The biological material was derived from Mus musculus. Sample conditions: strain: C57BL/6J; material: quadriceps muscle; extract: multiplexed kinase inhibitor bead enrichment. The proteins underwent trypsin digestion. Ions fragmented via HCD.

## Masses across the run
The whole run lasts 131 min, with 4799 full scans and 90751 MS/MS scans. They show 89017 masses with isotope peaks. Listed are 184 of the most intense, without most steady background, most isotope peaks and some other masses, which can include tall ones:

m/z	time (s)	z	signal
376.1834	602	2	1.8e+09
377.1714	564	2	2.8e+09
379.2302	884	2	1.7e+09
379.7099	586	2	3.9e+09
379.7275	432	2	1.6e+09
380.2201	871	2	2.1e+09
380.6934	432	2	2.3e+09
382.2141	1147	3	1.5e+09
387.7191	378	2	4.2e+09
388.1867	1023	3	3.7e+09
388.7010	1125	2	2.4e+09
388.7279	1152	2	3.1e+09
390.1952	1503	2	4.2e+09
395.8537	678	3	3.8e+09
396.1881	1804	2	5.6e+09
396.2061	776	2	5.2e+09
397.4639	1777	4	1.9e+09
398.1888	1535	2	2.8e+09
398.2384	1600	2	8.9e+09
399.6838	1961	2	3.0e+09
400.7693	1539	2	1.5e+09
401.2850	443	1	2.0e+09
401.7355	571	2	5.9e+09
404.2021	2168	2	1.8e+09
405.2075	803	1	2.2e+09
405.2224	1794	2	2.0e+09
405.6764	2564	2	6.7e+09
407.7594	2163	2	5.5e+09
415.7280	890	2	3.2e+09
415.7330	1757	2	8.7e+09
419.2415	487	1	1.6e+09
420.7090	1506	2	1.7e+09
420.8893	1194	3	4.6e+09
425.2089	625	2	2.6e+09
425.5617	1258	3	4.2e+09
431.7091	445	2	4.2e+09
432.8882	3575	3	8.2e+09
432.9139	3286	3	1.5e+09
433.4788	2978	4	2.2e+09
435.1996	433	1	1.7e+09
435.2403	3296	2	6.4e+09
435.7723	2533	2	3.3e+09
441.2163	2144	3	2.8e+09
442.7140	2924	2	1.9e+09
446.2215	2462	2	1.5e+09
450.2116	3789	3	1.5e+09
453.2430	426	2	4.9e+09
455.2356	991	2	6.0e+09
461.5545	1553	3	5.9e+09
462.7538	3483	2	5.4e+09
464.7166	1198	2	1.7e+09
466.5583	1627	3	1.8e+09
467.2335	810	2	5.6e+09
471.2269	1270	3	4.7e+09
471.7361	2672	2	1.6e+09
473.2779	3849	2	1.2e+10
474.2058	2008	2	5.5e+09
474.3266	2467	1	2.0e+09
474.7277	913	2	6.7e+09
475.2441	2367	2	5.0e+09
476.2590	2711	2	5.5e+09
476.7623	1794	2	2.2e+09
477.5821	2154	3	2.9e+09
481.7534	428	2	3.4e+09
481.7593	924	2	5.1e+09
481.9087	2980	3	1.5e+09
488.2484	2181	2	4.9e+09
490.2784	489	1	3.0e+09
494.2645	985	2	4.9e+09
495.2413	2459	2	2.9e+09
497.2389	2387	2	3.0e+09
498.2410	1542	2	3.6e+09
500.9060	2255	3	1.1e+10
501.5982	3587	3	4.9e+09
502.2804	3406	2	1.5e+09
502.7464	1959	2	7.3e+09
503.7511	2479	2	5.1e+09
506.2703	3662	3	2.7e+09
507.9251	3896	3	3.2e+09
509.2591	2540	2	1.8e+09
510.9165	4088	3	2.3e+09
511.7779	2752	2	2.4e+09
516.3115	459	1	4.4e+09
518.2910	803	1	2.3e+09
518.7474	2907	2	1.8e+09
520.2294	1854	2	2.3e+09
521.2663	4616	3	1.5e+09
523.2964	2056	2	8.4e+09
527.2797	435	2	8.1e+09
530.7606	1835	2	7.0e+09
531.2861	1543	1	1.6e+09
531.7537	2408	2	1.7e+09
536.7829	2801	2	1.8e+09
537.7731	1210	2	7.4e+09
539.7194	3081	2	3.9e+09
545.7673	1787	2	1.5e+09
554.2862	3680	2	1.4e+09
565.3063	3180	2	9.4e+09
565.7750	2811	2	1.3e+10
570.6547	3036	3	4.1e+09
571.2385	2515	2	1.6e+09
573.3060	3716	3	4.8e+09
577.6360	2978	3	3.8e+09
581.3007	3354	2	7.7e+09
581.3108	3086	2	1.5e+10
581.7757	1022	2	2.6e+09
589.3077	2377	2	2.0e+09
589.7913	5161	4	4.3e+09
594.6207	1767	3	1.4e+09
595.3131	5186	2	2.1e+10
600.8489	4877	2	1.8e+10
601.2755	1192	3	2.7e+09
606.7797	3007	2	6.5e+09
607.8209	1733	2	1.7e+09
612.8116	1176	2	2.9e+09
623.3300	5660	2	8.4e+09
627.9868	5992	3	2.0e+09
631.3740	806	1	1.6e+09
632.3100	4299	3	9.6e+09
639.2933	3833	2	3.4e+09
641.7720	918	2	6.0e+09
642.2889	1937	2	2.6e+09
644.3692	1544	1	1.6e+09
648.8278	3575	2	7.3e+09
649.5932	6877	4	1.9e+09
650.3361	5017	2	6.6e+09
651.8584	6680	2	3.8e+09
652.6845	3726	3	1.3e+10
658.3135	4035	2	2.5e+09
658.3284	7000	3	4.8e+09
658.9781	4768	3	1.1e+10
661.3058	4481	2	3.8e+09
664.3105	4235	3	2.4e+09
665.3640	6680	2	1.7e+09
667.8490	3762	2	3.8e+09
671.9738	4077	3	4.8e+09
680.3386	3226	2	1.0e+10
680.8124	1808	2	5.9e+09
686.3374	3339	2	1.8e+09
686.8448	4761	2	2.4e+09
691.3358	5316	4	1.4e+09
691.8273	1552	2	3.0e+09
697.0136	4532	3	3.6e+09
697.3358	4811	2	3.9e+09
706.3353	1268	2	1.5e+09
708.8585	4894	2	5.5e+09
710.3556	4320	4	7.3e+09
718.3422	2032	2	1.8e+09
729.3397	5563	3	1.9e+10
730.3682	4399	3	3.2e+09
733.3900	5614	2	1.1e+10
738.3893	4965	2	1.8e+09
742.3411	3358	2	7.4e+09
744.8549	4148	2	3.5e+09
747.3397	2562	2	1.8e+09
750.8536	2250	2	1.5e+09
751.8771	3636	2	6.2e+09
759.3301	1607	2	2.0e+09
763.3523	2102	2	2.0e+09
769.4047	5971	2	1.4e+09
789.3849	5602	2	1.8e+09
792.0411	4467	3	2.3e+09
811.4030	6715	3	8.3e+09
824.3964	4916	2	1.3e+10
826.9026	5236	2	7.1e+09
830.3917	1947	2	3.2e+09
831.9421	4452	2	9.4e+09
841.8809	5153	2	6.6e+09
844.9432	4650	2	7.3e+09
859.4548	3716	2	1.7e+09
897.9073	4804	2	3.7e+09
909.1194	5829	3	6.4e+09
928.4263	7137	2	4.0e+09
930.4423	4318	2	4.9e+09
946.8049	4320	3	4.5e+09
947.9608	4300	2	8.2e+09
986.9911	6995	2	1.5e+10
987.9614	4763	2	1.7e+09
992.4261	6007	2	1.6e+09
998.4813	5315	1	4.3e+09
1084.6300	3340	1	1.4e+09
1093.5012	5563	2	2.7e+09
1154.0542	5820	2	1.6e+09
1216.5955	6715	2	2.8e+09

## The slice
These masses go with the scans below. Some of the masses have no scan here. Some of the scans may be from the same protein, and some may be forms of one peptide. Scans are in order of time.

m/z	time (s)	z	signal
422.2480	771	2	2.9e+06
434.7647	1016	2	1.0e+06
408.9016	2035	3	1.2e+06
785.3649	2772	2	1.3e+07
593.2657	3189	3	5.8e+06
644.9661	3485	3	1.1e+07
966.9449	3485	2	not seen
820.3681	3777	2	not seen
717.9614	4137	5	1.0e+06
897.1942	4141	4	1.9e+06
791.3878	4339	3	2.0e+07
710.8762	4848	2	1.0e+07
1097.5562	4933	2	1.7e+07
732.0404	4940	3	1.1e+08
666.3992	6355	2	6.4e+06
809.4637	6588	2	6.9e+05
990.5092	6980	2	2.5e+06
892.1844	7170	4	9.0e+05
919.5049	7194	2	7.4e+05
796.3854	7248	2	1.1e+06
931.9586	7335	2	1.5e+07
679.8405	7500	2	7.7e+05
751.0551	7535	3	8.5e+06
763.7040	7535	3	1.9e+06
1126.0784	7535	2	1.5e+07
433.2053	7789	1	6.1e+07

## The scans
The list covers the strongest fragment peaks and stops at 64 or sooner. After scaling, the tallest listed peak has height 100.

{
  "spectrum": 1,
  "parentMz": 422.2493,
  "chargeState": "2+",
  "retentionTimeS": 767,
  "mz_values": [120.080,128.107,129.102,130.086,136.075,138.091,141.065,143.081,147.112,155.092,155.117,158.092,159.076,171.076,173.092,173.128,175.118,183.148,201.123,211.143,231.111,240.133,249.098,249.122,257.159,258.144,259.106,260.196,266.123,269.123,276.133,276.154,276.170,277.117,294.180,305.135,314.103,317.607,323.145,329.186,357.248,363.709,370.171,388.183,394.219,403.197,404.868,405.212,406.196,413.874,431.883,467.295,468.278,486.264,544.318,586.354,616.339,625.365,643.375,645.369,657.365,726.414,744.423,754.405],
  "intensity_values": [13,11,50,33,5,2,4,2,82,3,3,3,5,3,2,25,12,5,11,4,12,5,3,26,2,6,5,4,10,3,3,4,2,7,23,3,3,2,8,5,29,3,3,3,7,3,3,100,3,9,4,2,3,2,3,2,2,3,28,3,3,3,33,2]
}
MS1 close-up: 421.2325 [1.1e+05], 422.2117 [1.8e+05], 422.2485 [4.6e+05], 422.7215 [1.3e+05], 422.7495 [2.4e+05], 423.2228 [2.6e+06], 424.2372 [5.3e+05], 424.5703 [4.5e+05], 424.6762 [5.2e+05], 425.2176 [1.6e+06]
Explained peaks: 147.112 = y1, 260.196 = y2, 357.248 = y3, 586.354 = y5, 643.375 = y6, 744.423 = y7, 201.123 = b2, 258.144 = b3, 129.102 = y1-H2O, 130.086 = y1-NH3, 467.295 = y4-H2O, 468.278 = y4-NH3, 625.365 = y6-H2O, 726.414 = y7-H2O, 363.709 = y7-H2O++, 240.133 = b3-H2O, 173.128 = a2, 141.065 = TG-H2O internal, 159.076 = TG internal, 183.148 = PI-CO internal, 211.143 = PI internal, 388.183 = TGTQ internal
Peptide: VTGTQPIK
Confidence in the match: 99%
Source protein: Titin (Ttn, A2ASS6)

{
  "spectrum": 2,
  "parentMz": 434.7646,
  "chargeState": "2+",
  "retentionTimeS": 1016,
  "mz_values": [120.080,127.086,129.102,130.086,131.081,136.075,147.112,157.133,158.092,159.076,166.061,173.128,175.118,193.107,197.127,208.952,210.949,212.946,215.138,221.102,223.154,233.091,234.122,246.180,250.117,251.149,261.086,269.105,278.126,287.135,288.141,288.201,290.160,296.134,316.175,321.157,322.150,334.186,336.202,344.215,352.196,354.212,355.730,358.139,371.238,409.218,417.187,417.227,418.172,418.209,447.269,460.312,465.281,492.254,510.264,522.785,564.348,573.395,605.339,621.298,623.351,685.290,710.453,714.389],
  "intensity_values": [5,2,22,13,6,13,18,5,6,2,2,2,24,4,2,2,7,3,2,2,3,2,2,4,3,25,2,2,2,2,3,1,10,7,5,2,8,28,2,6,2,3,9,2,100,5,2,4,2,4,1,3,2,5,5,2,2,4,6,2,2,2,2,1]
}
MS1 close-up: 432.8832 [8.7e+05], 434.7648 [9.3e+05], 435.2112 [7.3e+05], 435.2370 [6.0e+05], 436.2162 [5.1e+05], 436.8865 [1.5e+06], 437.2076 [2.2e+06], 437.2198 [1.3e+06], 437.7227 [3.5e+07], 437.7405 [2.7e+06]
Explained peaks: 147.112 = y1, 246.180 = y2, 460.312 = y4, 573.395 = y5, 710.453 = y6, 355.730 = y6++, 159.076 = b2, 296.134 = b3, 409.218 = b4, 510.264 = b5, 623.351 = b6, 129.102 = y1-H2O, 130.086 = y1-NH3, 278.126 = b3-H2O, 492.254 = b5-H2O, 605.339 = b6-H2O, 131.081 = a2, 334.186 = HLT-H2O internal, 352.196 = HLT internal, 465.281 = HLTI internal
Peptide: SAHLTIVK
Confidence in the match: 99%
Source protein: Titin (Ttn, A2ASS6)

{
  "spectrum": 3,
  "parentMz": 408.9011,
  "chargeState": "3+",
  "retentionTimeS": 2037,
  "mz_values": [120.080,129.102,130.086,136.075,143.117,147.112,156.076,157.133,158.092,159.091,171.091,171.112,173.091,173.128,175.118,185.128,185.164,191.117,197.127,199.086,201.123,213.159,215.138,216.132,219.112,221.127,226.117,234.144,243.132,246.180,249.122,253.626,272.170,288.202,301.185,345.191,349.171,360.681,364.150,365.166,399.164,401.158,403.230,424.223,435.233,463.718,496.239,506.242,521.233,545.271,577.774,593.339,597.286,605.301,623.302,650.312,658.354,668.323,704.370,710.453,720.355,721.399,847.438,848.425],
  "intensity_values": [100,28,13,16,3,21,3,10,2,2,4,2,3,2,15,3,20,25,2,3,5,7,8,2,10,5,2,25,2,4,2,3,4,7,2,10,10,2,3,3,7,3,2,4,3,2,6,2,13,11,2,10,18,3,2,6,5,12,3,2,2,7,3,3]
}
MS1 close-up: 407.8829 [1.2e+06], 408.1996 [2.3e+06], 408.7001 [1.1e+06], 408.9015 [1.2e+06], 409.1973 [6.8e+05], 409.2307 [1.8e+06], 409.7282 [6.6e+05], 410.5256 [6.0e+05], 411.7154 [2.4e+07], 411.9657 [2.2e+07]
Against scan 2, this peptide measures about 356.17 Da heavier. Recurring here: that scan's y1, y2 and y6.
Explained peaks: 147.112 = y1, 246.180 = y2, 710.453 = y6, 243.132 = b2, 129.102 = y1-H2O, 130.086 = y1-NH3, 848.425 = b8-H2O, 215.138 = a2, 403.230 = precursor-NH3+++
Peptide: LENSAHLTIVK
Confidence in the match: 50%
Source protein: Titin (Ttn, A2ASS6), if the peptide is right

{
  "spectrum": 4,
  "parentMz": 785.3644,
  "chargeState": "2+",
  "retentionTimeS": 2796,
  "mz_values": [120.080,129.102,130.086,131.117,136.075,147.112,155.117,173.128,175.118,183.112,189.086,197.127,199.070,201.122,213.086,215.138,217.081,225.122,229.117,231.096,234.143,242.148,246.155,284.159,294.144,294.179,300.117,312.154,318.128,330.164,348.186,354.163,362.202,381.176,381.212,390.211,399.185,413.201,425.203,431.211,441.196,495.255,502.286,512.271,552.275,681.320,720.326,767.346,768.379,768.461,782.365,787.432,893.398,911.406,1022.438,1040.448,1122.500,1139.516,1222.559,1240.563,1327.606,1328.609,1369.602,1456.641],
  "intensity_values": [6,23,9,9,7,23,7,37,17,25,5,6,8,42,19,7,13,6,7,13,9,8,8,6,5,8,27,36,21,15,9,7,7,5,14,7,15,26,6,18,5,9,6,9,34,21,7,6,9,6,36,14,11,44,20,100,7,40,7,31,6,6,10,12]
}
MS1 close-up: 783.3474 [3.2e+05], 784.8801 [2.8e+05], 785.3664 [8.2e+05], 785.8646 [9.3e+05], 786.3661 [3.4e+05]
Explained peaks: 147.112 = y1, 294.179 = y2, 381.212 = y3, 495.255 = y4, 552.275 = y5, 681.320 = y6, 782.365 = y7, 911.406 = y8, 1040.448 = y9, 1139.516 = y10, 1240.563 = y11, 1369.602 = y12, 1456.641 = y13, 201.122 = b2, 330.164 = b3, 431.211 = b4, 129.102 = y1-H2O, 130.086 = y1-NH3, 893.398 = y8-H2O, 1022.438 = y9-H2O, 1122.500 = y10-NH3, 1222.559 = y11-H2O, 183.112 = b2-H2O, 312.154 = b3-H2O, 413.201 = b4-H2O, 512.271 = b5-H2O, 173.128 = a2, 189.086 = SE-CO internal, 199.070 = SE-H2O internal, 213.086 = ET-H2O internal, 217.081 = SE internal, 229.117 = VE internal, 231.096 = ET internal, 300.117 = SET-H2O internal, 318.128 = SET internal, 120.080 = imm F
Peptide: LSETVEETEGNSFK
Confidence in the match: 99%
Source protein: Titin (Ttn, A2ASS6)

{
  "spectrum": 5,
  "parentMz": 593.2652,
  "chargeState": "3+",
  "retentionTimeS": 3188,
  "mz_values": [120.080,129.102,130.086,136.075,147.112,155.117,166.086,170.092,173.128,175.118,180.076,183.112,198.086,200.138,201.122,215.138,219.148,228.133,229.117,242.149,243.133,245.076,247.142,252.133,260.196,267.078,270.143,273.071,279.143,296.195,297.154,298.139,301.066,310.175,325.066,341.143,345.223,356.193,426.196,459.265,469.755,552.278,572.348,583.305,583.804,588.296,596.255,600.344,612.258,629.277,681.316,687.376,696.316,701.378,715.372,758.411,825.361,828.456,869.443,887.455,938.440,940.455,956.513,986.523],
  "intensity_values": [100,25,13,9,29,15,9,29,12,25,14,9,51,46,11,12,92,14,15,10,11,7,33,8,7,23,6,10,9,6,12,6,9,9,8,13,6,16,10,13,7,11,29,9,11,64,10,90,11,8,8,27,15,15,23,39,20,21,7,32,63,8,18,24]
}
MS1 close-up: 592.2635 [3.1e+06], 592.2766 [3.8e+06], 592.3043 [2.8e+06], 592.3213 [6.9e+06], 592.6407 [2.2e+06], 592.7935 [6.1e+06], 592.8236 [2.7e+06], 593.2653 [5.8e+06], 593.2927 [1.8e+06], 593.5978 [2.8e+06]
Explained peaks: none made
Peptide: no reliable match

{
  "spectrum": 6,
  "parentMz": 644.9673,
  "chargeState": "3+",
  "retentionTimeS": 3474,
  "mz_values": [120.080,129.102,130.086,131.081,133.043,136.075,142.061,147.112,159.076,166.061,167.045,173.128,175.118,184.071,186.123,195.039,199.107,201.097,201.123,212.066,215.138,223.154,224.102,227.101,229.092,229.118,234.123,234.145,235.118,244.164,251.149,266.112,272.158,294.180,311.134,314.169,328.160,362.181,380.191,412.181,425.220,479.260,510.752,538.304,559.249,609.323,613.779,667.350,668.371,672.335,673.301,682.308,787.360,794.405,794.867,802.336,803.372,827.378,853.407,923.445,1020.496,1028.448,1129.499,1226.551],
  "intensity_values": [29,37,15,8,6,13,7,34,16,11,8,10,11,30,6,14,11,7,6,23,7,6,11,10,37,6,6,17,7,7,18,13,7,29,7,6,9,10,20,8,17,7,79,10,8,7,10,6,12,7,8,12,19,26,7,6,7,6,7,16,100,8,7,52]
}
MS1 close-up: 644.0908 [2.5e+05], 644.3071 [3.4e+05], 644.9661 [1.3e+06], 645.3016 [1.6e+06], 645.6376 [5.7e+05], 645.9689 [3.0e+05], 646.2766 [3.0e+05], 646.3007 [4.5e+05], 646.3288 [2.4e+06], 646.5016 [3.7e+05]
Explained peaks: 147.112 = y1, 294.180 = y2, 425.220 = y3, 538.304 = y4, 667.350 = y5, 827.378 = y6, 1028.448 = y8, 1129.499 = y9, 1226.551 = y10, 613.779 = y10++, 682.308 = y11++, 803.372 = y13++, 229.092 = b2, 328.160 = b3, 129.102 = y1-H2O, 130.086 = y1-NH3, 673.301 = y11-H2O++, 212.066 = b2-NH3, 311.134 = b3-NH3, 201.097 = a2, 362.181 = EIH-H2O internal, 380.191 = EIH internal, 479.260 = VEIH internal, 120.080 = imm F, 133.043 = imm C(cam)
Peptide: NNVEIHPTSNC(cam)EIMFK
Confidence in the match: 99%
Source protein: Titin (Ttn, A2ASS6)

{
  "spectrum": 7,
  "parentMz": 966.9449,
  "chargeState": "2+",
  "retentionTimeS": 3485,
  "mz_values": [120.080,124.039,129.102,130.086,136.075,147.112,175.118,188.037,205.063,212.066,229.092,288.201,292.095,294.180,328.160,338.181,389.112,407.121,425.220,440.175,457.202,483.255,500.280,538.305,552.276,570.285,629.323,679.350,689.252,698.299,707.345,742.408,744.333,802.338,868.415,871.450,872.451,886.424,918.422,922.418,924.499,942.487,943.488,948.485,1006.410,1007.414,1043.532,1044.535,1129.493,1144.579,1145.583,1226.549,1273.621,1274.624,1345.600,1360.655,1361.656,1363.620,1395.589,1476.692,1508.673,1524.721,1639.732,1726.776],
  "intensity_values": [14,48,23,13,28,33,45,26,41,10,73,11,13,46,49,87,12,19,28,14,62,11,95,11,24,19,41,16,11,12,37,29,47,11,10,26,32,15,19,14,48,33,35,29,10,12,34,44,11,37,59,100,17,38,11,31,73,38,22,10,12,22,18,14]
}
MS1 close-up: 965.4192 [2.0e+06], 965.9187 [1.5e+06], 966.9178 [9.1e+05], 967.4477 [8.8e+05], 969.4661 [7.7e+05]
Same neutral mass as scan 6, in a different charge state and at about the same time. Shared peaks include that scan's b2, b3, y1, y2, y3, y4, y9 and y10.
Explained peaks: 147.112 = y1, 294.180 = y2, 425.220 = y3, 538.305 = y4, 1129.493 = y9, 1226.549 = y10, 1363.620 = y11, 1476.692 = y12, 229.092 = b2, 328.160 = b3, 457.202 = b4, 570.285 = b5, 707.345 = b6, 1395.589 = b12, 698.299 = b12++, 1508.673 = b13, 129.102 = y1-H2O, 130.086 = y1-NH3, 1345.600 = y11-H2O, 212.066 = b2-NH3, 440.175 = b4-NH3, 552.276 = b5-H2O, 679.350 = a6, 689.252 = PTSNC(cam)E internal, 120.080 = imm F
Peptide: NNVEIHPTSNC(cam)EIMFK
Confidence in the match: 99%
Source protein: Titin (Ttn, A2ASS6)
Another precursor seems to contribute: GM(ox)SDYSETTAEIEPVER (2+), giving 175.118 = y1, 205.063 = b2, 292.095 = b3, 407.121 = b4, 500.280 = y4, 629.323 = y5, 742.408 = y6, 871.450 = y7, 942.487 = y8, 1043.532 = y9, 1144.579 = y10, 1273.621 = y11, 1360.655 = y12

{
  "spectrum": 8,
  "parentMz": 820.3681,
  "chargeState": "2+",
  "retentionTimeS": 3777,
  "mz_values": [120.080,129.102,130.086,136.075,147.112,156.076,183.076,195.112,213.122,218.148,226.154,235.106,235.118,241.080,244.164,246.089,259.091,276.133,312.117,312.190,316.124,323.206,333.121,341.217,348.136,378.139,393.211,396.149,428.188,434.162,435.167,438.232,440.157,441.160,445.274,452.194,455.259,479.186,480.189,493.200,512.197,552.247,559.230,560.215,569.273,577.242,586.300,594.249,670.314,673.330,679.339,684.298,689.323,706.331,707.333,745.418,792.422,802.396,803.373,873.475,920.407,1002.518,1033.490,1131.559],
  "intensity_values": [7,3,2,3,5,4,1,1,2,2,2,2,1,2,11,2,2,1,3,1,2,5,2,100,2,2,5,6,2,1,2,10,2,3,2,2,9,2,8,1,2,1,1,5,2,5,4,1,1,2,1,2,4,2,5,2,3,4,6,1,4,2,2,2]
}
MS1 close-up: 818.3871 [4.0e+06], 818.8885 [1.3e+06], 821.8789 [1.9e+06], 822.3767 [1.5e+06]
Explained peaks: 156.076 = y1, 428.188 = y4, 670.314 = y6, 920.407 = y8, 1033.490 = y9, 316.124 = b4, 479.186 = b5, 452.194 = y8-NH3++, 136.075 = imm Y
Peptide: SGGNYQISYLENSAH
Confidence in the match: 85%
Source protein: Titin (Ttn, A2ASS6)

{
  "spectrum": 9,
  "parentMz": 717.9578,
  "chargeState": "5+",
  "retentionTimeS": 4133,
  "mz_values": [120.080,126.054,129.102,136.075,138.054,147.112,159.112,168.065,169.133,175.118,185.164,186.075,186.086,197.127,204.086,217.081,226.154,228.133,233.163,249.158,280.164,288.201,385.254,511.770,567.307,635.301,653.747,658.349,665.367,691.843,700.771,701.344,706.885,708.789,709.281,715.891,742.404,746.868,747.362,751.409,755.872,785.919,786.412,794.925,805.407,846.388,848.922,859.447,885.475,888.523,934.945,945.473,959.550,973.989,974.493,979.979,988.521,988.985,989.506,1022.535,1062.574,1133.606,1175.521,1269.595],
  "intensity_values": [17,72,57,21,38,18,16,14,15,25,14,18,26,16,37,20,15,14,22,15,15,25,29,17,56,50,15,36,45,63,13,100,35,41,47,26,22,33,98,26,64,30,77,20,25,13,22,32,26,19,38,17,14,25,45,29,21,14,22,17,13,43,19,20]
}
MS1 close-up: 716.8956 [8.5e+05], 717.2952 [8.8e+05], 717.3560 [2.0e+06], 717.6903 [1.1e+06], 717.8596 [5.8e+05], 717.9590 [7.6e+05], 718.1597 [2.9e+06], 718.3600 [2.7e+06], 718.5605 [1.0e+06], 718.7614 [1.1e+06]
Explained peaks: 175.118 = y1, 288.201 = y2, 385.254 = y3, 658.349 = y6, 786.412 = y7, 885.475 = y8, 1022.535 = y9, 511.770 = y9++, 1269.595 = y11, 635.301 = y11++, 691.843 = y12++, 755.872 = y13++, 805.407 = y14++, 848.922 = y15++, 934.945 = y17++, 226.154 = b2, 1062.574 = b9, 1133.606 = b10, 567.307 = b10++, 665.367 = b12++, 715.891 = b13++, 751.409 = b14++, 794.925 = b15++, 859.447 = b16++, 945.473 = b18++, 988.985 = b19++, 746.868 = y13-H2O++, 747.362 = y13-NH3++, 706.885 = b13-H2O++, 742.404 = b14-H2O++, 785.919 = b15-H2O++, 979.979 = b19-H2O++, 169.133 = PV-CO internal, 186.086 = QG internal, 197.127 = PV internal, 217.081 = SE internal, 228.133 = VQ internal, 120.080 = imm F
Peptide: KPPVFDQHLAPVTASEGDSVQLSC(cam)HVQGSEPIR
Confidence in the match: 99%
Source protein: Titin (Ttn, A2ASS6)

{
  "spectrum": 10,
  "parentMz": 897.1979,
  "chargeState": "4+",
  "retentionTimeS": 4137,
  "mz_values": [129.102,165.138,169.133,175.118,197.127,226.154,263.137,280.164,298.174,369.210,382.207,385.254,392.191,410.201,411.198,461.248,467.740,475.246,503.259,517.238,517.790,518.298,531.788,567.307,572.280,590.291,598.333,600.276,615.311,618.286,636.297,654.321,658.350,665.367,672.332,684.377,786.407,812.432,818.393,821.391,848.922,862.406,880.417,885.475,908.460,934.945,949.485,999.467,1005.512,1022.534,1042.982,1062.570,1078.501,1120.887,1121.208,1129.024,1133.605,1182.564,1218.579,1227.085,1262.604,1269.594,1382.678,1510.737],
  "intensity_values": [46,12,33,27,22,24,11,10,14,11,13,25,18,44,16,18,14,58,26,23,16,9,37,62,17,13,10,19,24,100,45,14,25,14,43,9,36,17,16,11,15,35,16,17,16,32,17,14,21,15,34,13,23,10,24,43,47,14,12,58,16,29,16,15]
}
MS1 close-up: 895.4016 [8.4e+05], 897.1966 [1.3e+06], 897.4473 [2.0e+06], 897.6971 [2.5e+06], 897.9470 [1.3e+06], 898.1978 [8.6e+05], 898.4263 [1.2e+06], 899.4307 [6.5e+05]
Same neutral mass as scan 9, at another charge and at about the same time. The peaks in common include that scan's y3, y6, y7, y8, y9, y11, y15++ and y17++.
Explained peaks: 175.118 = y1, 385.254 = y3, 658.350 = y6, 786.407 = y7, 885.475 = y8, 1022.534 = y9, 1182.564 = y10, 1269.594 = y11, 1382.678 = y12, 1510.737 = y13, 848.922 = y15++, 934.945 = y17++, 999.467 = y18++, 1042.982 = y19++, 1078.501 = y20++, 1129.024 = y21++, 1227.085 = y23++, 818.393 = y23+++, 1262.604 = y24++, 226.154 = b2, 812.432 = b7, 949.485 = b8, 475.246 = b8++, 1062.570 = b9, 531.788 = b9++, 1133.605 = b10, 567.307 = b10++, 665.367 = b12++, 1005.512 = y9-NH3, 503.259 = y9-NH3++, 1218.579 = y23-NH3++, 169.133 = PV-CO internal, 197.127 = PV internal, 280.164 = PVT-H2O internal, 298.174 = PVT internal, 369.210 = APVT internal
Peptide: KPPVFDQHLAPVTASEGDSVQLSC(cam)HVQGSEPIR
Confidence in the match: 99%
Source protein: Titin (Ttn, A2ASS6)

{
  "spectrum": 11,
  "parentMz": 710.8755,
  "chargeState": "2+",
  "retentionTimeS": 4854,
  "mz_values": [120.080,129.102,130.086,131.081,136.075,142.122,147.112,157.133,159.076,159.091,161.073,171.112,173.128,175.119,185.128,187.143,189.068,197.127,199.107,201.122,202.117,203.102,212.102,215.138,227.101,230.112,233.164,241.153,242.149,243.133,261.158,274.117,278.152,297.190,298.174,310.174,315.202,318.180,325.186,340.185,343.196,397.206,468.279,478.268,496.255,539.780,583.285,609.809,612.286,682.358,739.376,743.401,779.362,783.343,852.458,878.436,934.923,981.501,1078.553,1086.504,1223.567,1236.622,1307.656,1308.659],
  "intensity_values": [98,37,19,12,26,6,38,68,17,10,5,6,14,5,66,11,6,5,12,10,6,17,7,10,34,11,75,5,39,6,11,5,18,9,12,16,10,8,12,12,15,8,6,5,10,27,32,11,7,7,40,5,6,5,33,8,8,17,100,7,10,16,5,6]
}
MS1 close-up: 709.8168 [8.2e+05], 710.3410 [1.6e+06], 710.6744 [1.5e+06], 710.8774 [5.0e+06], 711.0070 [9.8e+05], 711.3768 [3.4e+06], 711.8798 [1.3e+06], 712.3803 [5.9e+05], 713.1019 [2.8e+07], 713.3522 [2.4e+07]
Explained peaks: 147.112 = y1, 310.174 = y2, 496.255 = y3, 583.285 = y4, 682.358 = y5, 739.376 = y6, 852.458 = y7, 981.501 = y8, 1078.553 = y9, 539.780 = y9++, 1236.622 = y11, 1307.656 = y12, 185.128 = b2, 242.149 = b3, 343.196 = b4, 129.102 = y1-H2O, 130.086 = y1-NH3, 609.809 = y11-H2O++, 325.186 = b4-H2O, 157.133 = a2, 315.202 = a4, 131.081 = GT-CO internal, 159.076 = GT internal, 171.112 = IG internal, 199.107 = TP internal, 212.102 = AGT-H2O internal, 215.138 = EI-CO internal, 227.101 = PE internal, 230.112 = AGT internal, 243.133 = EI internal, 274.117 = SW internal, 340.185 = PEI internal, 397.206 = PEIG internal, 136.075 = imm Y, 159.091 = imm W, 1308.659 = y12 isotope
Peptide: LAGTPEIGVSWYK
Confidence in the match: 99%
Source protein: Titin (Ttn, A2ASS6)

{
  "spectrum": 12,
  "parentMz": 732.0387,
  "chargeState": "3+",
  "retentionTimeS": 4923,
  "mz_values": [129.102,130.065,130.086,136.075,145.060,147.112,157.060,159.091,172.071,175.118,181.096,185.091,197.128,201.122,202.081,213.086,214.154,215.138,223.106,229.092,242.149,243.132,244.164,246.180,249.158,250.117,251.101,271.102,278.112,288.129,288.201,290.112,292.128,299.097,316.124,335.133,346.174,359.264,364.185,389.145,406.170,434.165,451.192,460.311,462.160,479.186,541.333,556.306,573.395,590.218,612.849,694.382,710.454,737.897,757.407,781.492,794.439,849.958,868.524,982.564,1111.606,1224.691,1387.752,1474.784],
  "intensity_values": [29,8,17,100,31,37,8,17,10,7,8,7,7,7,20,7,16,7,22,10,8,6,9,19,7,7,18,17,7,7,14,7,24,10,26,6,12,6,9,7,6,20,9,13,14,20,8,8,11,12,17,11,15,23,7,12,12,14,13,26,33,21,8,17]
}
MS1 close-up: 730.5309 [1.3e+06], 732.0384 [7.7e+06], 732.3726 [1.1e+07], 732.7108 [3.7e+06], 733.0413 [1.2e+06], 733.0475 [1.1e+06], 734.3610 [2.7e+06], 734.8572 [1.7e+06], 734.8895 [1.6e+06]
Compared with scan 8, the neutral mass is about 554.37 Da heavier. Recurring here: that scan's b4 and b5. Moved by the same mass: that scan's y1 to 710.454 (y6 here), y4 to 982.564 (y9 here), y6 to 1224.691 (y11 here), y8 to 1474.784 (y13 here).
Explained peaks: 147.112 = y1, 246.180 = y2, 359.264 = y3, 460.311 = y4, 573.395 = y5, 710.454 = y6, 781.492 = y7, 868.524 = y8, 982.564 = y9, 1111.606 = y10, 556.306 = y10++, 1224.691 = y11, 612.849 = y11++, 1387.752 = y12, 694.382 = y12++, 1474.784 = y13, 737.897 = y13++, 794.439 = y14++, 145.060 = b2, 202.081 = b3, 316.124 = b4, 479.186 = b5, 129.102 = y1-H2O, 130.086 = y1-NH3, 849.958 = y15-NH3++, 299.097 = b4-NH3, 462.160 = b5-NH3, 590.218 = b6-NH3, 288.129 = a4, 451.192 = a5, 172.071 = GN internal, 197.128 = LT-H2O internal, 201.122 = IS internal, 214.154 = QI-CO internal, 215.138 = LT internal, 223.106 = SY-CO internal, 229.092 = GGN internal, 242.149 = QI internal, 243.132 = LE internal, 250.117 = NY-CO internal, 251.101 = SY internal, 278.112 = NY internal, 292.128 = YQ internal, 335.133 = GNY internal, 346.174 = ISY-H2O internal, 364.185 = ISY internal, 406.170 = NYQ internal, 136.075 = imm Y
Peptide: SGGNYQISYLENSAHLTIVK
Confidence in the match: 99%
Source protein: Titin (Ttn, A2ASS6)

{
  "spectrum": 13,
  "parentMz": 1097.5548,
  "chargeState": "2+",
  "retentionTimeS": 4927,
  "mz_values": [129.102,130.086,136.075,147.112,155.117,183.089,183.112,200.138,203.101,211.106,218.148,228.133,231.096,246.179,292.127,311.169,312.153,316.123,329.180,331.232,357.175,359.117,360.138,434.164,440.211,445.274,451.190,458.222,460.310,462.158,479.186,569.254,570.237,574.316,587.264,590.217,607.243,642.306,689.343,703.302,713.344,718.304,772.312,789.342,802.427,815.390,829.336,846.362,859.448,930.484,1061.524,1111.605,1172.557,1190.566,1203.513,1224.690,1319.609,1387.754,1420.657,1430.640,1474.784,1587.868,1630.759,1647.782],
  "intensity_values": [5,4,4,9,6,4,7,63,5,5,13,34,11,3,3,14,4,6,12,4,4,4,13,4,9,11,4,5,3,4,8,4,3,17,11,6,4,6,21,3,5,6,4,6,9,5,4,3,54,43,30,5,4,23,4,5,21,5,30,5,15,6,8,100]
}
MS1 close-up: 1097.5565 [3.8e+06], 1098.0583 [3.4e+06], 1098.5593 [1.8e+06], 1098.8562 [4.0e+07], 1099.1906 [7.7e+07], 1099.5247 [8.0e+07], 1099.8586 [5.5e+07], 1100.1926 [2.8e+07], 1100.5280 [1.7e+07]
Same neutral mass as scan 12, in a different charge state and at about the same time. Recurring here: that scan's b5, y1, y2, y4, y10, y11, y12 and y13.
Explained peaks: 147.112 = y1, 246.179 = y2, 460.310 = y4, 1111.605 = y10, 1224.690 = y11, 1387.754 = y12, 1474.784 = y13, 1587.868 = y14, 316.123 = b4, 479.186 = b5, 607.243 = b6, 129.102 = y1-H2O, 130.086 = y1-NH3, 462.158 = b5-NH3, 590.217 = b6-NH3, 703.302 = b7-NH3, 789.342 = b8-H2O, 451.190 = a5, 136.075 = imm Y
Peptide: SGGNYQISYLENSAHLTIVK
Confidence in the match: 90%
Source protein: Titin (Ttn, A2ASS6)

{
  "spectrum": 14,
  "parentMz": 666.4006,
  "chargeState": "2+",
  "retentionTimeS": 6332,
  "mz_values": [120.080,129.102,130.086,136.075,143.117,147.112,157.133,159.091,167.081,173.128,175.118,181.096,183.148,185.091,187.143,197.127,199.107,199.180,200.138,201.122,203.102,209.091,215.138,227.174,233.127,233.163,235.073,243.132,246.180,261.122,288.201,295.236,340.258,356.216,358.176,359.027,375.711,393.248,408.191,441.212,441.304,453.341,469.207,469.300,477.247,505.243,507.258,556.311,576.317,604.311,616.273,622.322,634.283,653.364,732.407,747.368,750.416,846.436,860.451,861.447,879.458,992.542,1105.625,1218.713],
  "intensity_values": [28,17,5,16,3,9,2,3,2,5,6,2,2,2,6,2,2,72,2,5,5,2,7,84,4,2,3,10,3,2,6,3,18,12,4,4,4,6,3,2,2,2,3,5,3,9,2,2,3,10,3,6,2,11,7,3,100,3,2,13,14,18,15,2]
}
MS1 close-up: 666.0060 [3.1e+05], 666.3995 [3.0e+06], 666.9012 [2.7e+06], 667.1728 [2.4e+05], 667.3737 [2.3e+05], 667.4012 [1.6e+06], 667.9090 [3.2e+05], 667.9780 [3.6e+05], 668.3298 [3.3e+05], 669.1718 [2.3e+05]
Explained peaks: 147.112 = y1, 246.180 = y2, 393.248 = y3, 556.311 = y4, 653.364 = y5, 750.416 = y6, 375.711 = y6++, 879.458 = y7, 992.542 = y8, 1105.625 = y9, 1218.713 = y10, 227.174 = b2, 340.258 = b3, 453.341 = b4, 129.102 = y1-H2O, 130.086 = y1-NH3, 861.447 = y7-H2O, 199.180 = a2, 215.138 = LE-CO internal, 233.127 = PY-CO internal, 243.132 = LE internal, 261.122 = PY internal, 356.216 = ILE internal, 358.176 = PPY internal, 408.191 = PYF internal, 469.300 = LILE internal, 505.243 = PPYF internal, 507.258 = PYFV internal, 604.311 = PPYFV internal, 120.080 = imm F, 136.075 = imm Y
Peptide: ILILEPPYFVK
Confidence in the match: 99%
Source protein: Titin (Ttn, A2ASS6)

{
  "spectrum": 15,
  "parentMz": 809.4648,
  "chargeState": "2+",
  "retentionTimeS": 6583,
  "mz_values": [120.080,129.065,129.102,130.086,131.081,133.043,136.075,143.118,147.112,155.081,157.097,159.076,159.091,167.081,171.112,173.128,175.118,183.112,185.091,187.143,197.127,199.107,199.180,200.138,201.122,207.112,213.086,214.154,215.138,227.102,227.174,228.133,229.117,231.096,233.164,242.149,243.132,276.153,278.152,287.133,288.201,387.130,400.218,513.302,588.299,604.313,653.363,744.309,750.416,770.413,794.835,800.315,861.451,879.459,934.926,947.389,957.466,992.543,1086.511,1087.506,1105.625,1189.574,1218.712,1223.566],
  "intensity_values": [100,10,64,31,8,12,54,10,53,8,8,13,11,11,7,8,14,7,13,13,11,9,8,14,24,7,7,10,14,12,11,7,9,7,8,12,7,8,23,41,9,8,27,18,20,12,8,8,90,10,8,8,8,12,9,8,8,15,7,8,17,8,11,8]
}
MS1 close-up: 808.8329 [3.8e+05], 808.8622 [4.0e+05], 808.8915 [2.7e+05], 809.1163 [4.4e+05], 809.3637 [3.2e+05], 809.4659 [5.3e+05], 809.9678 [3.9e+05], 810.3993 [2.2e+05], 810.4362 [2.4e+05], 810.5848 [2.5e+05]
Compared with scan 14, this peptide measures about 286.13 Da heavier. The peaks in common include that scan's y1, y5, y6, y7, y8, y9 and y10. Shifted by that mass: scan 14's b2 to 513.302 (b5 here).
Explained peaks: 147.112 = y1, 653.363 = y5, 750.416 = y6, 879.459 = y7, 992.543 = y8, 1105.625 = y9, 1218.712 = y10, 159.076 = b2, 287.133 = b3, 400.218 = b4, 513.302 = b5, 129.102 = y1-H2O, 130.086 = y1-NH3, 861.451 = y7-H2O, 131.081 = a2, 199.107 = EP-CO internal, 199.180 = IL-CO internal, 214.154 = QI-CO internal, 215.138 = LE-CO internal, 227.102 = EP internal, 227.174 = IL internal, 242.149 = QI internal, 243.132 = LE internal, 604.313 = PPYFV internal, 120.080 = imm F, 136.075 = imm Y
Peptide: SAQILILEPPYFVK
Confidence in the match: 99%
Source protein: Titin (Ttn, A2ASS6)

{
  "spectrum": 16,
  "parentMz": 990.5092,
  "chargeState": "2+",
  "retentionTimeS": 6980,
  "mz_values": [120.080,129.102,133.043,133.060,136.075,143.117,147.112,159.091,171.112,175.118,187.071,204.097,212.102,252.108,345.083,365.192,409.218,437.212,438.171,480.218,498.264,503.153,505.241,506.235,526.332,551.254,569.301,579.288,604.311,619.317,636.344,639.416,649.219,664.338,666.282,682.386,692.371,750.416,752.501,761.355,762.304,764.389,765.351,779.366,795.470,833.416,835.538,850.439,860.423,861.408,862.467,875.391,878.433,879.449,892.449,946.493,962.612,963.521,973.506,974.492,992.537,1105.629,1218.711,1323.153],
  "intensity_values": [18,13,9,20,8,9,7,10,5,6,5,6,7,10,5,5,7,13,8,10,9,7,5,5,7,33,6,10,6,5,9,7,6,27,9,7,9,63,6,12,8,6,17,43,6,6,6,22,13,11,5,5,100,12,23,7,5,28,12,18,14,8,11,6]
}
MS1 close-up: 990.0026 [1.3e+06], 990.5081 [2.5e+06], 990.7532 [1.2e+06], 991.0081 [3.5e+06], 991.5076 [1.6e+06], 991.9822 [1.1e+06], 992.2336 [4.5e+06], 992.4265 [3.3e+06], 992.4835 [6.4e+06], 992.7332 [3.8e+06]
Against scan 15, this peptide measures about 362.09 Da heavier. The peaks in common include scan 15's y1, y6, y7, y8, y9 and y10. Shifted by that mass: that scan's b3 to 649.219 (b6 here), b4 to 762.304 (b7 here), b5 to 875.391 (b8 here).
Explained peaks: 147.112 = y1, 750.416 = y6, 879.449 = y7, 992.537 = y8, 1105.629 = y9, 1218.711 = y10, 649.219 = b6, 762.304 = b7, 875.391 = b8, 129.102 = y1-H2O, 636.344 = y5-NH3, 345.083 = b3-H2O, 503.153 = b5-H2O, 505.241 = PPYF internal, 604.311 = PPYFV internal, 120.080 = imm F, 133.043 = imm C(cam), 136.075 = imm Y
Peptide: DSC(cam)SAQILILEPPYFVK
Confidence in the match: 90%
Source protein: Titin (Ttn, A2ASS6)

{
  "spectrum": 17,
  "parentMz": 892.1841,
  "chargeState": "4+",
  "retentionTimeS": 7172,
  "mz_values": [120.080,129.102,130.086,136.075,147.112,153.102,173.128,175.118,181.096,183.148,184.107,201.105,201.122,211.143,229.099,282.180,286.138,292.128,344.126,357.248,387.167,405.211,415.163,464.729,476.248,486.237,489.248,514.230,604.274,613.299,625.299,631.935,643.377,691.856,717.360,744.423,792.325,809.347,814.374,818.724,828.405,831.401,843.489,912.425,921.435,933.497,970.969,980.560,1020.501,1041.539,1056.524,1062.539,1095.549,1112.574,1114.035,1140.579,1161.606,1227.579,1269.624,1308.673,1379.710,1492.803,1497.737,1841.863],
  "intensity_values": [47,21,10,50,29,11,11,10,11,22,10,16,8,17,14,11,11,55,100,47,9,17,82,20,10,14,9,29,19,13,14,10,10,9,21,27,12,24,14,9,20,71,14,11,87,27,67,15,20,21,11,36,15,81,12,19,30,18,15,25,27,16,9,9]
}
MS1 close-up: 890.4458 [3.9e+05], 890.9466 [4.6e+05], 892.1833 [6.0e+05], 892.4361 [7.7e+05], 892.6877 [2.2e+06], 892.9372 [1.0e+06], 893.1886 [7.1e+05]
Compared with scan 1, this peptide measures about 2722.22 Da heavier. Recurring here: scan 1's y1, y3, y6 and y7.
Explained peaks: 147.112 = y1, 357.248 = y3, 643.377 = y6, 744.423 = y7, 843.489 = y8, 1140.579 = y10, 1269.624 = y11, 691.856 = y12++, 1497.737 = y13, 828.405 = y15++, 1841.863 = y17, 921.435 = y17++, 970.969 = y18++, 1020.501 = y19++, 1227.579 = y23++, 818.724 = y23+++, 831.401 = b7, 1041.539 = b9, 1112.574 = b10, 129.102 = y1-H2O, 130.086 = y1-NH3, 912.425 = y17-H2O++, 292.128 = b3-NH3, 814.374 = b7-NH3, 1095.549 = b10-NH3, 184.107 = a2, 173.128 = VT-CO internal, 183.148 = IP-CO internal, 201.105 = PM-CO internal, 201.122 = VT internal, 211.143 = IP internal, 229.099 = PM internal, 282.180 = PLA internal, 286.138 = DAV internal, 344.126 = PMD internal, 415.163 = APMD internal, 489.248 = PPFF internal, 514.230 = PMDAV internal, 604.274 = PPFFD internal, 613.299 = PMDAVV internal, 625.299 = PLAPMD internal, 717.360 = PPFFDI internal, 120.080 = imm F
Peptide: NPPFFDIPLAPMDAVVGESADLEC(cam)HVTGTQPIK
Confidence in the match: 99%
Source protein: Titin (Ttn, A2ASS6)

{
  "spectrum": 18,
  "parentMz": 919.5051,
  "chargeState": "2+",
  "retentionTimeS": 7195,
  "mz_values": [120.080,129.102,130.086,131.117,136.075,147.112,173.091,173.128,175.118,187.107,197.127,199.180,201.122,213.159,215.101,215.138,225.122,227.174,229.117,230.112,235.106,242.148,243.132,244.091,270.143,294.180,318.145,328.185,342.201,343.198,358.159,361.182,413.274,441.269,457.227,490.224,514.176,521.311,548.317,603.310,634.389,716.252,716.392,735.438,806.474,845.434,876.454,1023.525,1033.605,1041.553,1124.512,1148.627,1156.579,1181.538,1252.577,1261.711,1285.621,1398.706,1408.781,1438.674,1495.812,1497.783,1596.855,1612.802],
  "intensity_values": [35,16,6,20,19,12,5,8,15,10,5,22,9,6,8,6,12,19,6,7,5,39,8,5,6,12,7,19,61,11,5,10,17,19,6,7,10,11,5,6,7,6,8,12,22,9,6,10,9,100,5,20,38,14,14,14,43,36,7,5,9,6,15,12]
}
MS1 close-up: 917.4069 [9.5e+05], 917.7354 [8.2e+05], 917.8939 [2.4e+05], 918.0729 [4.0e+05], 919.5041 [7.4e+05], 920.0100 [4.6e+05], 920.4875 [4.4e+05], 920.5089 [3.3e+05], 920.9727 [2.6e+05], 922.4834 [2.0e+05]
Explained peaks: 147.112 = y1, 294.180 = y2, 521.311 = y4, 634.389 = y5, 735.438 = y6, 806.474 = y7, 1033.605 = y9, 1148.627 = y10, 1261.711 = y11, 1408.781 = y12, 1495.812 = y13, 1596.855 = y14, 242.148 = b2, 343.198 = b3, 129.102 = y1-H2O, 130.086 = y1-NH3, 225.122 = b2-NH3, 490.224 = FLDN internal, 120.080 = imm F
Peptide: IQTSFLDNIATLNIFK
Confidence in the match: 99%
Source protein: Titin (Ttn, A2ASS6)

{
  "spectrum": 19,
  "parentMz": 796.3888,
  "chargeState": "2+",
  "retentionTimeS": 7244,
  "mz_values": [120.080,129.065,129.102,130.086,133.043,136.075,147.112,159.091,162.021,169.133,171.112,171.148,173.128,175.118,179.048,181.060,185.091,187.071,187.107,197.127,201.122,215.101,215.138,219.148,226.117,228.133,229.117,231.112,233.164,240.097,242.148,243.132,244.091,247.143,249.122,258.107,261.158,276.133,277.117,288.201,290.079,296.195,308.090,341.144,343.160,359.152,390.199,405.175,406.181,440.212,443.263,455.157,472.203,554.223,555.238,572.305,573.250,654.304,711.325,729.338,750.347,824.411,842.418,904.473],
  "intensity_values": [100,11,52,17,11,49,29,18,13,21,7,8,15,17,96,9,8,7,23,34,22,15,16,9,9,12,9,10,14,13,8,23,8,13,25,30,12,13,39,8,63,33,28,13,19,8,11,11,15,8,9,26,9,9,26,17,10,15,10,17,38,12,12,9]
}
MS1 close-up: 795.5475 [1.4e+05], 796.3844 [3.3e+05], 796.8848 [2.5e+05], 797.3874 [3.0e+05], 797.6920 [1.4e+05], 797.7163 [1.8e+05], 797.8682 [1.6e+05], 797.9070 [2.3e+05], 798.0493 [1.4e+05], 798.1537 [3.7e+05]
Explained peaks: 179.048 = y1, 308.090 = y2, 455.157 = y3, 554.223 = y4, 750.347 = y6, 215.101 = b2, 343.160 = b3, 472.203 = b4, 573.250 = b5, 729.338 = b7, 842.418 = b8, 290.079 = y2-H2O, 555.238 = b5-H2O, 654.304 = b6-H2O, 711.325 = b7-H2O, 824.411 = b8-H2O, 187.107 = a2, 169.133 = PV-CO internal, 171.112 = GL internal, 173.128 = TV-CO internal, 197.127 = PV internal, 201.122 = TV internal, 219.148 = VF-CO internal, 228.133 = VQ internal, 240.097 = QE-H2O internal, 247.143 = VF internal, 249.122 = FE-CO internal, 258.107 = QE internal, 277.117 = FE internal, 296.195 = PVV internal, 341.144 = QET-H2O internal, 359.152 = QET internal, 443.263 = PVVF internal, 572.305 = PVVFE internal, 120.080 = imm F, 133.043 = imm C(cam)
Peptide: DVQETVGLPVVFEC(cam)
Confidence in the match: 99%
Source protein: Titin (Ttn, A2ASS6)

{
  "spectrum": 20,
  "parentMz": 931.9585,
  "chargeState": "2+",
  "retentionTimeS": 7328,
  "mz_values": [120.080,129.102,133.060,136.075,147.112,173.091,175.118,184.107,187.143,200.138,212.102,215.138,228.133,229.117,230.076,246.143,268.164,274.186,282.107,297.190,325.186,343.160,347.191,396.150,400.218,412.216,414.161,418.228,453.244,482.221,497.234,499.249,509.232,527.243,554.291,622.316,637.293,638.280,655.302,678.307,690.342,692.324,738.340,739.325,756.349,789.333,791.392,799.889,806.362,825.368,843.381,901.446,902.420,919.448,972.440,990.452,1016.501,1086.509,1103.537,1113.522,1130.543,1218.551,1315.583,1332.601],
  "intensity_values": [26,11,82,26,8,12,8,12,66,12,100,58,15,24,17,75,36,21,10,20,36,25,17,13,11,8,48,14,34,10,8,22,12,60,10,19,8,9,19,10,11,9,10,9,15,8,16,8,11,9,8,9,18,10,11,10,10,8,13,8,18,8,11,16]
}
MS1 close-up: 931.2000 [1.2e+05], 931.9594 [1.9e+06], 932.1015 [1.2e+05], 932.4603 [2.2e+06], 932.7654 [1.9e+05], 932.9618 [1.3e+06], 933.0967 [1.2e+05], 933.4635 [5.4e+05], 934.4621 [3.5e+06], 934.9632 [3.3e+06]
Explained peaks: 133.060 = y1, 246.143 = y2, 347.191 = y3, 418.228 = y4, 414.161 = b4, 527.243 = b5, 655.302 = b6, 756.349 = b7, 843.381 = b8, 990.452 = b9, 1103.537 = b10, 1218.551 = b11, 1332.601 = b12, 228.133 = y2-H2O, 229.117 = y2-NH3, 400.218 = y4-H2O, 282.107 = b3-H2O, 396.150 = b4-H2O, 509.232 = b5-H2O, 637.293 = b6-H2O, 638.280 = b6-NH3, 738.340 = b7-H2O, 739.325 = b7-NH3, 825.368 = b8-H2O, 972.440 = b9-H2O, 1086.509 = b10-NH3, 1315.583 = b12-NH3, 499.249 = a5, 173.091 = AT internal, 184.107 = PN-CO internal, 187.143 = TL-CO internal, 212.102 = PN internal, 215.138 = TL internal, 230.076 = DN internal, 325.186 = PNI internal, 343.160 = LDN internal, 412.216 = SPNI internal, 453.244 = PNIQ internal, 554.291 = PNIQT internal, 120.080 = imm F
Peptide: DSPNIQTSFLDNIATLN
Confidence in the match: 99%
Source protein: Titin (Ttn, A2ASS6)

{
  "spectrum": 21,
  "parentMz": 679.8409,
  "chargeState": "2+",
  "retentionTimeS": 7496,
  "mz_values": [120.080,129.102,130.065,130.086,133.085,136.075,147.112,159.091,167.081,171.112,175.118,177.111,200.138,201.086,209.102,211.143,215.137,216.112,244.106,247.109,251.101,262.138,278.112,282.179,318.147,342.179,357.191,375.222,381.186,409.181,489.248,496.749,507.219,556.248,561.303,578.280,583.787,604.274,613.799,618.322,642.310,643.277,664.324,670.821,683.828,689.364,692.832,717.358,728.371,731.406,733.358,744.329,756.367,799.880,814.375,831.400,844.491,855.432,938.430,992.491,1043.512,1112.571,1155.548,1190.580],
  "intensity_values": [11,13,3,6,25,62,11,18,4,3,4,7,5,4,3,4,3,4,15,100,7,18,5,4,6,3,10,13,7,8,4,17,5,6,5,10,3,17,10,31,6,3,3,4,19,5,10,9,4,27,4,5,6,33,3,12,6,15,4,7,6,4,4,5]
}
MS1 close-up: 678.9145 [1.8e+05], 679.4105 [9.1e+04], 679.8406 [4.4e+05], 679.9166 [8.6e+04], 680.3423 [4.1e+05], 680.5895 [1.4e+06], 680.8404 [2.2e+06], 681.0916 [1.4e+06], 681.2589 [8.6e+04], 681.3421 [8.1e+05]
Explained peaks: 247.109 = y2, 318.147 = y3, 831.400 = b7, 1112.571 = b10, 814.375 = b7-NH3, 120.080 = imm F
Peptide: NPPFFDIPLAPM
Confidence in the match: 50%
Source protein: Titin (Ttn, A2ASS6), if the peptide is right

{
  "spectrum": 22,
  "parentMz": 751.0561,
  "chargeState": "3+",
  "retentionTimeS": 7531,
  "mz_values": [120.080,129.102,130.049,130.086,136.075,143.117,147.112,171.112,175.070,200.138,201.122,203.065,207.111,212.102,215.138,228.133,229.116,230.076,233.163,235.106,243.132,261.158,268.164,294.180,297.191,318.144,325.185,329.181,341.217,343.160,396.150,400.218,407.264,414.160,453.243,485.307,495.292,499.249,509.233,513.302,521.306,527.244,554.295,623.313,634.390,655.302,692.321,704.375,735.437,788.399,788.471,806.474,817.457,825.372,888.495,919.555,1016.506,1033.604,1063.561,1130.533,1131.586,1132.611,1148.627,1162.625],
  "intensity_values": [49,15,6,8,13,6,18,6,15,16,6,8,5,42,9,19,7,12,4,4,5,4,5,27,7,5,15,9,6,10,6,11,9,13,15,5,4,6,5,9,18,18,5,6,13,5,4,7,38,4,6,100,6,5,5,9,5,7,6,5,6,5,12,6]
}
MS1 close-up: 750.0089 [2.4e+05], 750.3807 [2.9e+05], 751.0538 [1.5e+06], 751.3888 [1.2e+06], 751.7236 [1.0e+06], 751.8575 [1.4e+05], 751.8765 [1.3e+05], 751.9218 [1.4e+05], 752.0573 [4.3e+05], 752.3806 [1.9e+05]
Compared with scan 20, this peptide measures about 388.24 Da heavier. The peaks in common include scan 20's b4, b5 and b6. Moved by the same mass: that scan's y1 to 521.306 (y4 here), y2 to 634.390 (y5 here), y3 to 735.437 (y6 here), y4 to 806.474 (y7 here).
Explained peaks: 147.112 = y1, 294.180 = y2, 407.264 = y3, 521.306 = y4, 261.158 = y4++, 634.390 = y5, 735.437 = y6, 806.474 = y7, 919.555 = y8, 1033.604 = y9, 1148.627 = y10, 203.065 = b2, 414.160 = b4, 527.244 = b5, 655.302 = b6, 129.102 = y1-H2O, 130.086 = y1-NH3, 788.471 = y7-H2O, 396.150 = b4-H2O, 509.233 = b5-H2O, 825.372 = b8-H2O, 175.070 = a2, 499.249 = a5, 200.138 = NI-CO internal, 201.122 = LD-CO internal, 207.111 = SF-CO internal, 212.102 = PN internal, 215.138 = TL internal, 228.133 = NI internal, 229.116 = LD internal, 230.076 = DN internal, 235.106 = SF internal, 325.185 = PNI internal, 329.181 = TLN internal, 341.217 = LNI internal, 343.160 = LDN internal, 400.218 = NIAT internal, 453.243 = PNIQ internal, 554.295 = PNIQT internal, 120.080 = imm F
Peptide: DSPNIQTSFLDNIATLNIFK
Confidence in the match: 99%
Source protein: Titin (Ttn, A2ASS6)

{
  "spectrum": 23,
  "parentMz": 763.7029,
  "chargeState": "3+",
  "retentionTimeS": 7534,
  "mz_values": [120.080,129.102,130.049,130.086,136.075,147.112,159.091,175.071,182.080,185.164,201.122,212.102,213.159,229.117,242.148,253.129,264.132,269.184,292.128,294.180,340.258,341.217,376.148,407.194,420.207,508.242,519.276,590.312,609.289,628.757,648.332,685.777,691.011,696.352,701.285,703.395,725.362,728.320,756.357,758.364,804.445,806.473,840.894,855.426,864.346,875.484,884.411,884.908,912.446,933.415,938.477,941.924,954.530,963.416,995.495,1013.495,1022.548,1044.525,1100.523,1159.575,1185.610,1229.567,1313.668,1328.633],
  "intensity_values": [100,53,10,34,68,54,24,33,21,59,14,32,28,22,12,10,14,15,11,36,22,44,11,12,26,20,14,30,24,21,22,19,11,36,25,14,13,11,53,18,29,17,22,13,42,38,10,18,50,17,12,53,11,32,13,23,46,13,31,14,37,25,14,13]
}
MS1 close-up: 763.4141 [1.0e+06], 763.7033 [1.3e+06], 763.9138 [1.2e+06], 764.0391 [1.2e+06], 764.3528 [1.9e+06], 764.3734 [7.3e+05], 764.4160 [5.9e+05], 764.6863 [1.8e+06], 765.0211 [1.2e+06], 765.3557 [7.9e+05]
Explained peaks: 147.112 = y1, 294.180 = y2, 806.473 = y7, 938.477 = y16++, 995.495 = y17++, 696.352 = y18+++, 725.362 = y19+++, 129.102 = y1-H2O, 130.086 = y1-NH3, 175.071 = a2, 341.217 = LNI internal, 120.080 = imm F
Peptide: DSPNIQTSFLDNIATLNIFK, carrying a calcium ion in place of two protons (+37.947 Da) at an undetermined site
Confidence in the match: 40%
Source protein: Titin (Ttn, A2ASS6), if the peptide is right

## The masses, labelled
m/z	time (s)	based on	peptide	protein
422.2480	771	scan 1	VTGTQPIK	Ttn
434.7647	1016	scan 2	SAHLTIVK	Ttn
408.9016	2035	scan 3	LENSAHLTIVK (uncertain)	Ttn, if the peptide is right
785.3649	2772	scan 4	LSETVEETEGNSFK	Ttn
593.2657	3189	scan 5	unknown	-
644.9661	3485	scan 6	NNVEIHPTSNC(cam)EIMFK	Ttn
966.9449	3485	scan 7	NNVEIHPTSNC(cam)EIMFK	Ttn
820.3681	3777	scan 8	SGGNYQISYLENSAH	Ttn
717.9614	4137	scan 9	KPPVFDQHLAPVTASEGDSVQLSC(cam)HVQGSEPIR	Ttn
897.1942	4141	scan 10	KPPVFDQHLAPVTASEGDSVQLSC(cam)HVQGSEPIR	Ttn
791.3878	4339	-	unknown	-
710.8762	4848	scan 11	LAGTPEIGVSWYK	Ttn
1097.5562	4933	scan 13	SGGNYQISYLENSAHLTIVK	Ttn
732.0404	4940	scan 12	SGGNYQISYLENSAHLTIVK	Ttn
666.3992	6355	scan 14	ILILEPPYFVK	Ttn
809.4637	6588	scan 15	SAQILILEPPYFVK	Ttn
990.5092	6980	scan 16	DSC(cam)SAQILILEPPYFVK	Ttn
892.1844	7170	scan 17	NPPFFDIPLAPMDAVVGESADLEC(cam)HVTGTQPIK	Ttn
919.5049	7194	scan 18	IQTSFLDNIATLNIFK	Ttn
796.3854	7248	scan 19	DVQETVGLPVVFEC(cam)	Ttn
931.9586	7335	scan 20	DSPNIQTSFLDNIATLN	Ttn
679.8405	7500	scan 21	NPPFFDIPLAPM (only a guess)	Ttn, if the peptide is right
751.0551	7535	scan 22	DSPNIQTSFLDNIATLNIFK	Ttn
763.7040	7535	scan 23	DSPNIQTSFLDNIATLNIFK + a calcium ion in place of two protons (+37.947 Da) (site open) (only a guess)	Ttn, if the peptide is right
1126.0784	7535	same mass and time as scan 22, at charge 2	DSPNIQTSFLDNIATLNIFK	Ttn
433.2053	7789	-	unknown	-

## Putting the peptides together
- Scans 1, 2, 4, 6, 7, 8, 9, 10, 11, 12, 13, 14, 15, 16, 17, 18, 19, 20 and 22: 16 peptides of Titin (Ttn, A2ASS6). These scans cover residues 8837-8853, 8872-8884, 8953-8966, 8987-9006, 9039-9071, 9083-9102, 9143-9156, 9174-9189 and 9232-9264 of its 35213 residues. Scans 3, 21 and 23 may belong here too.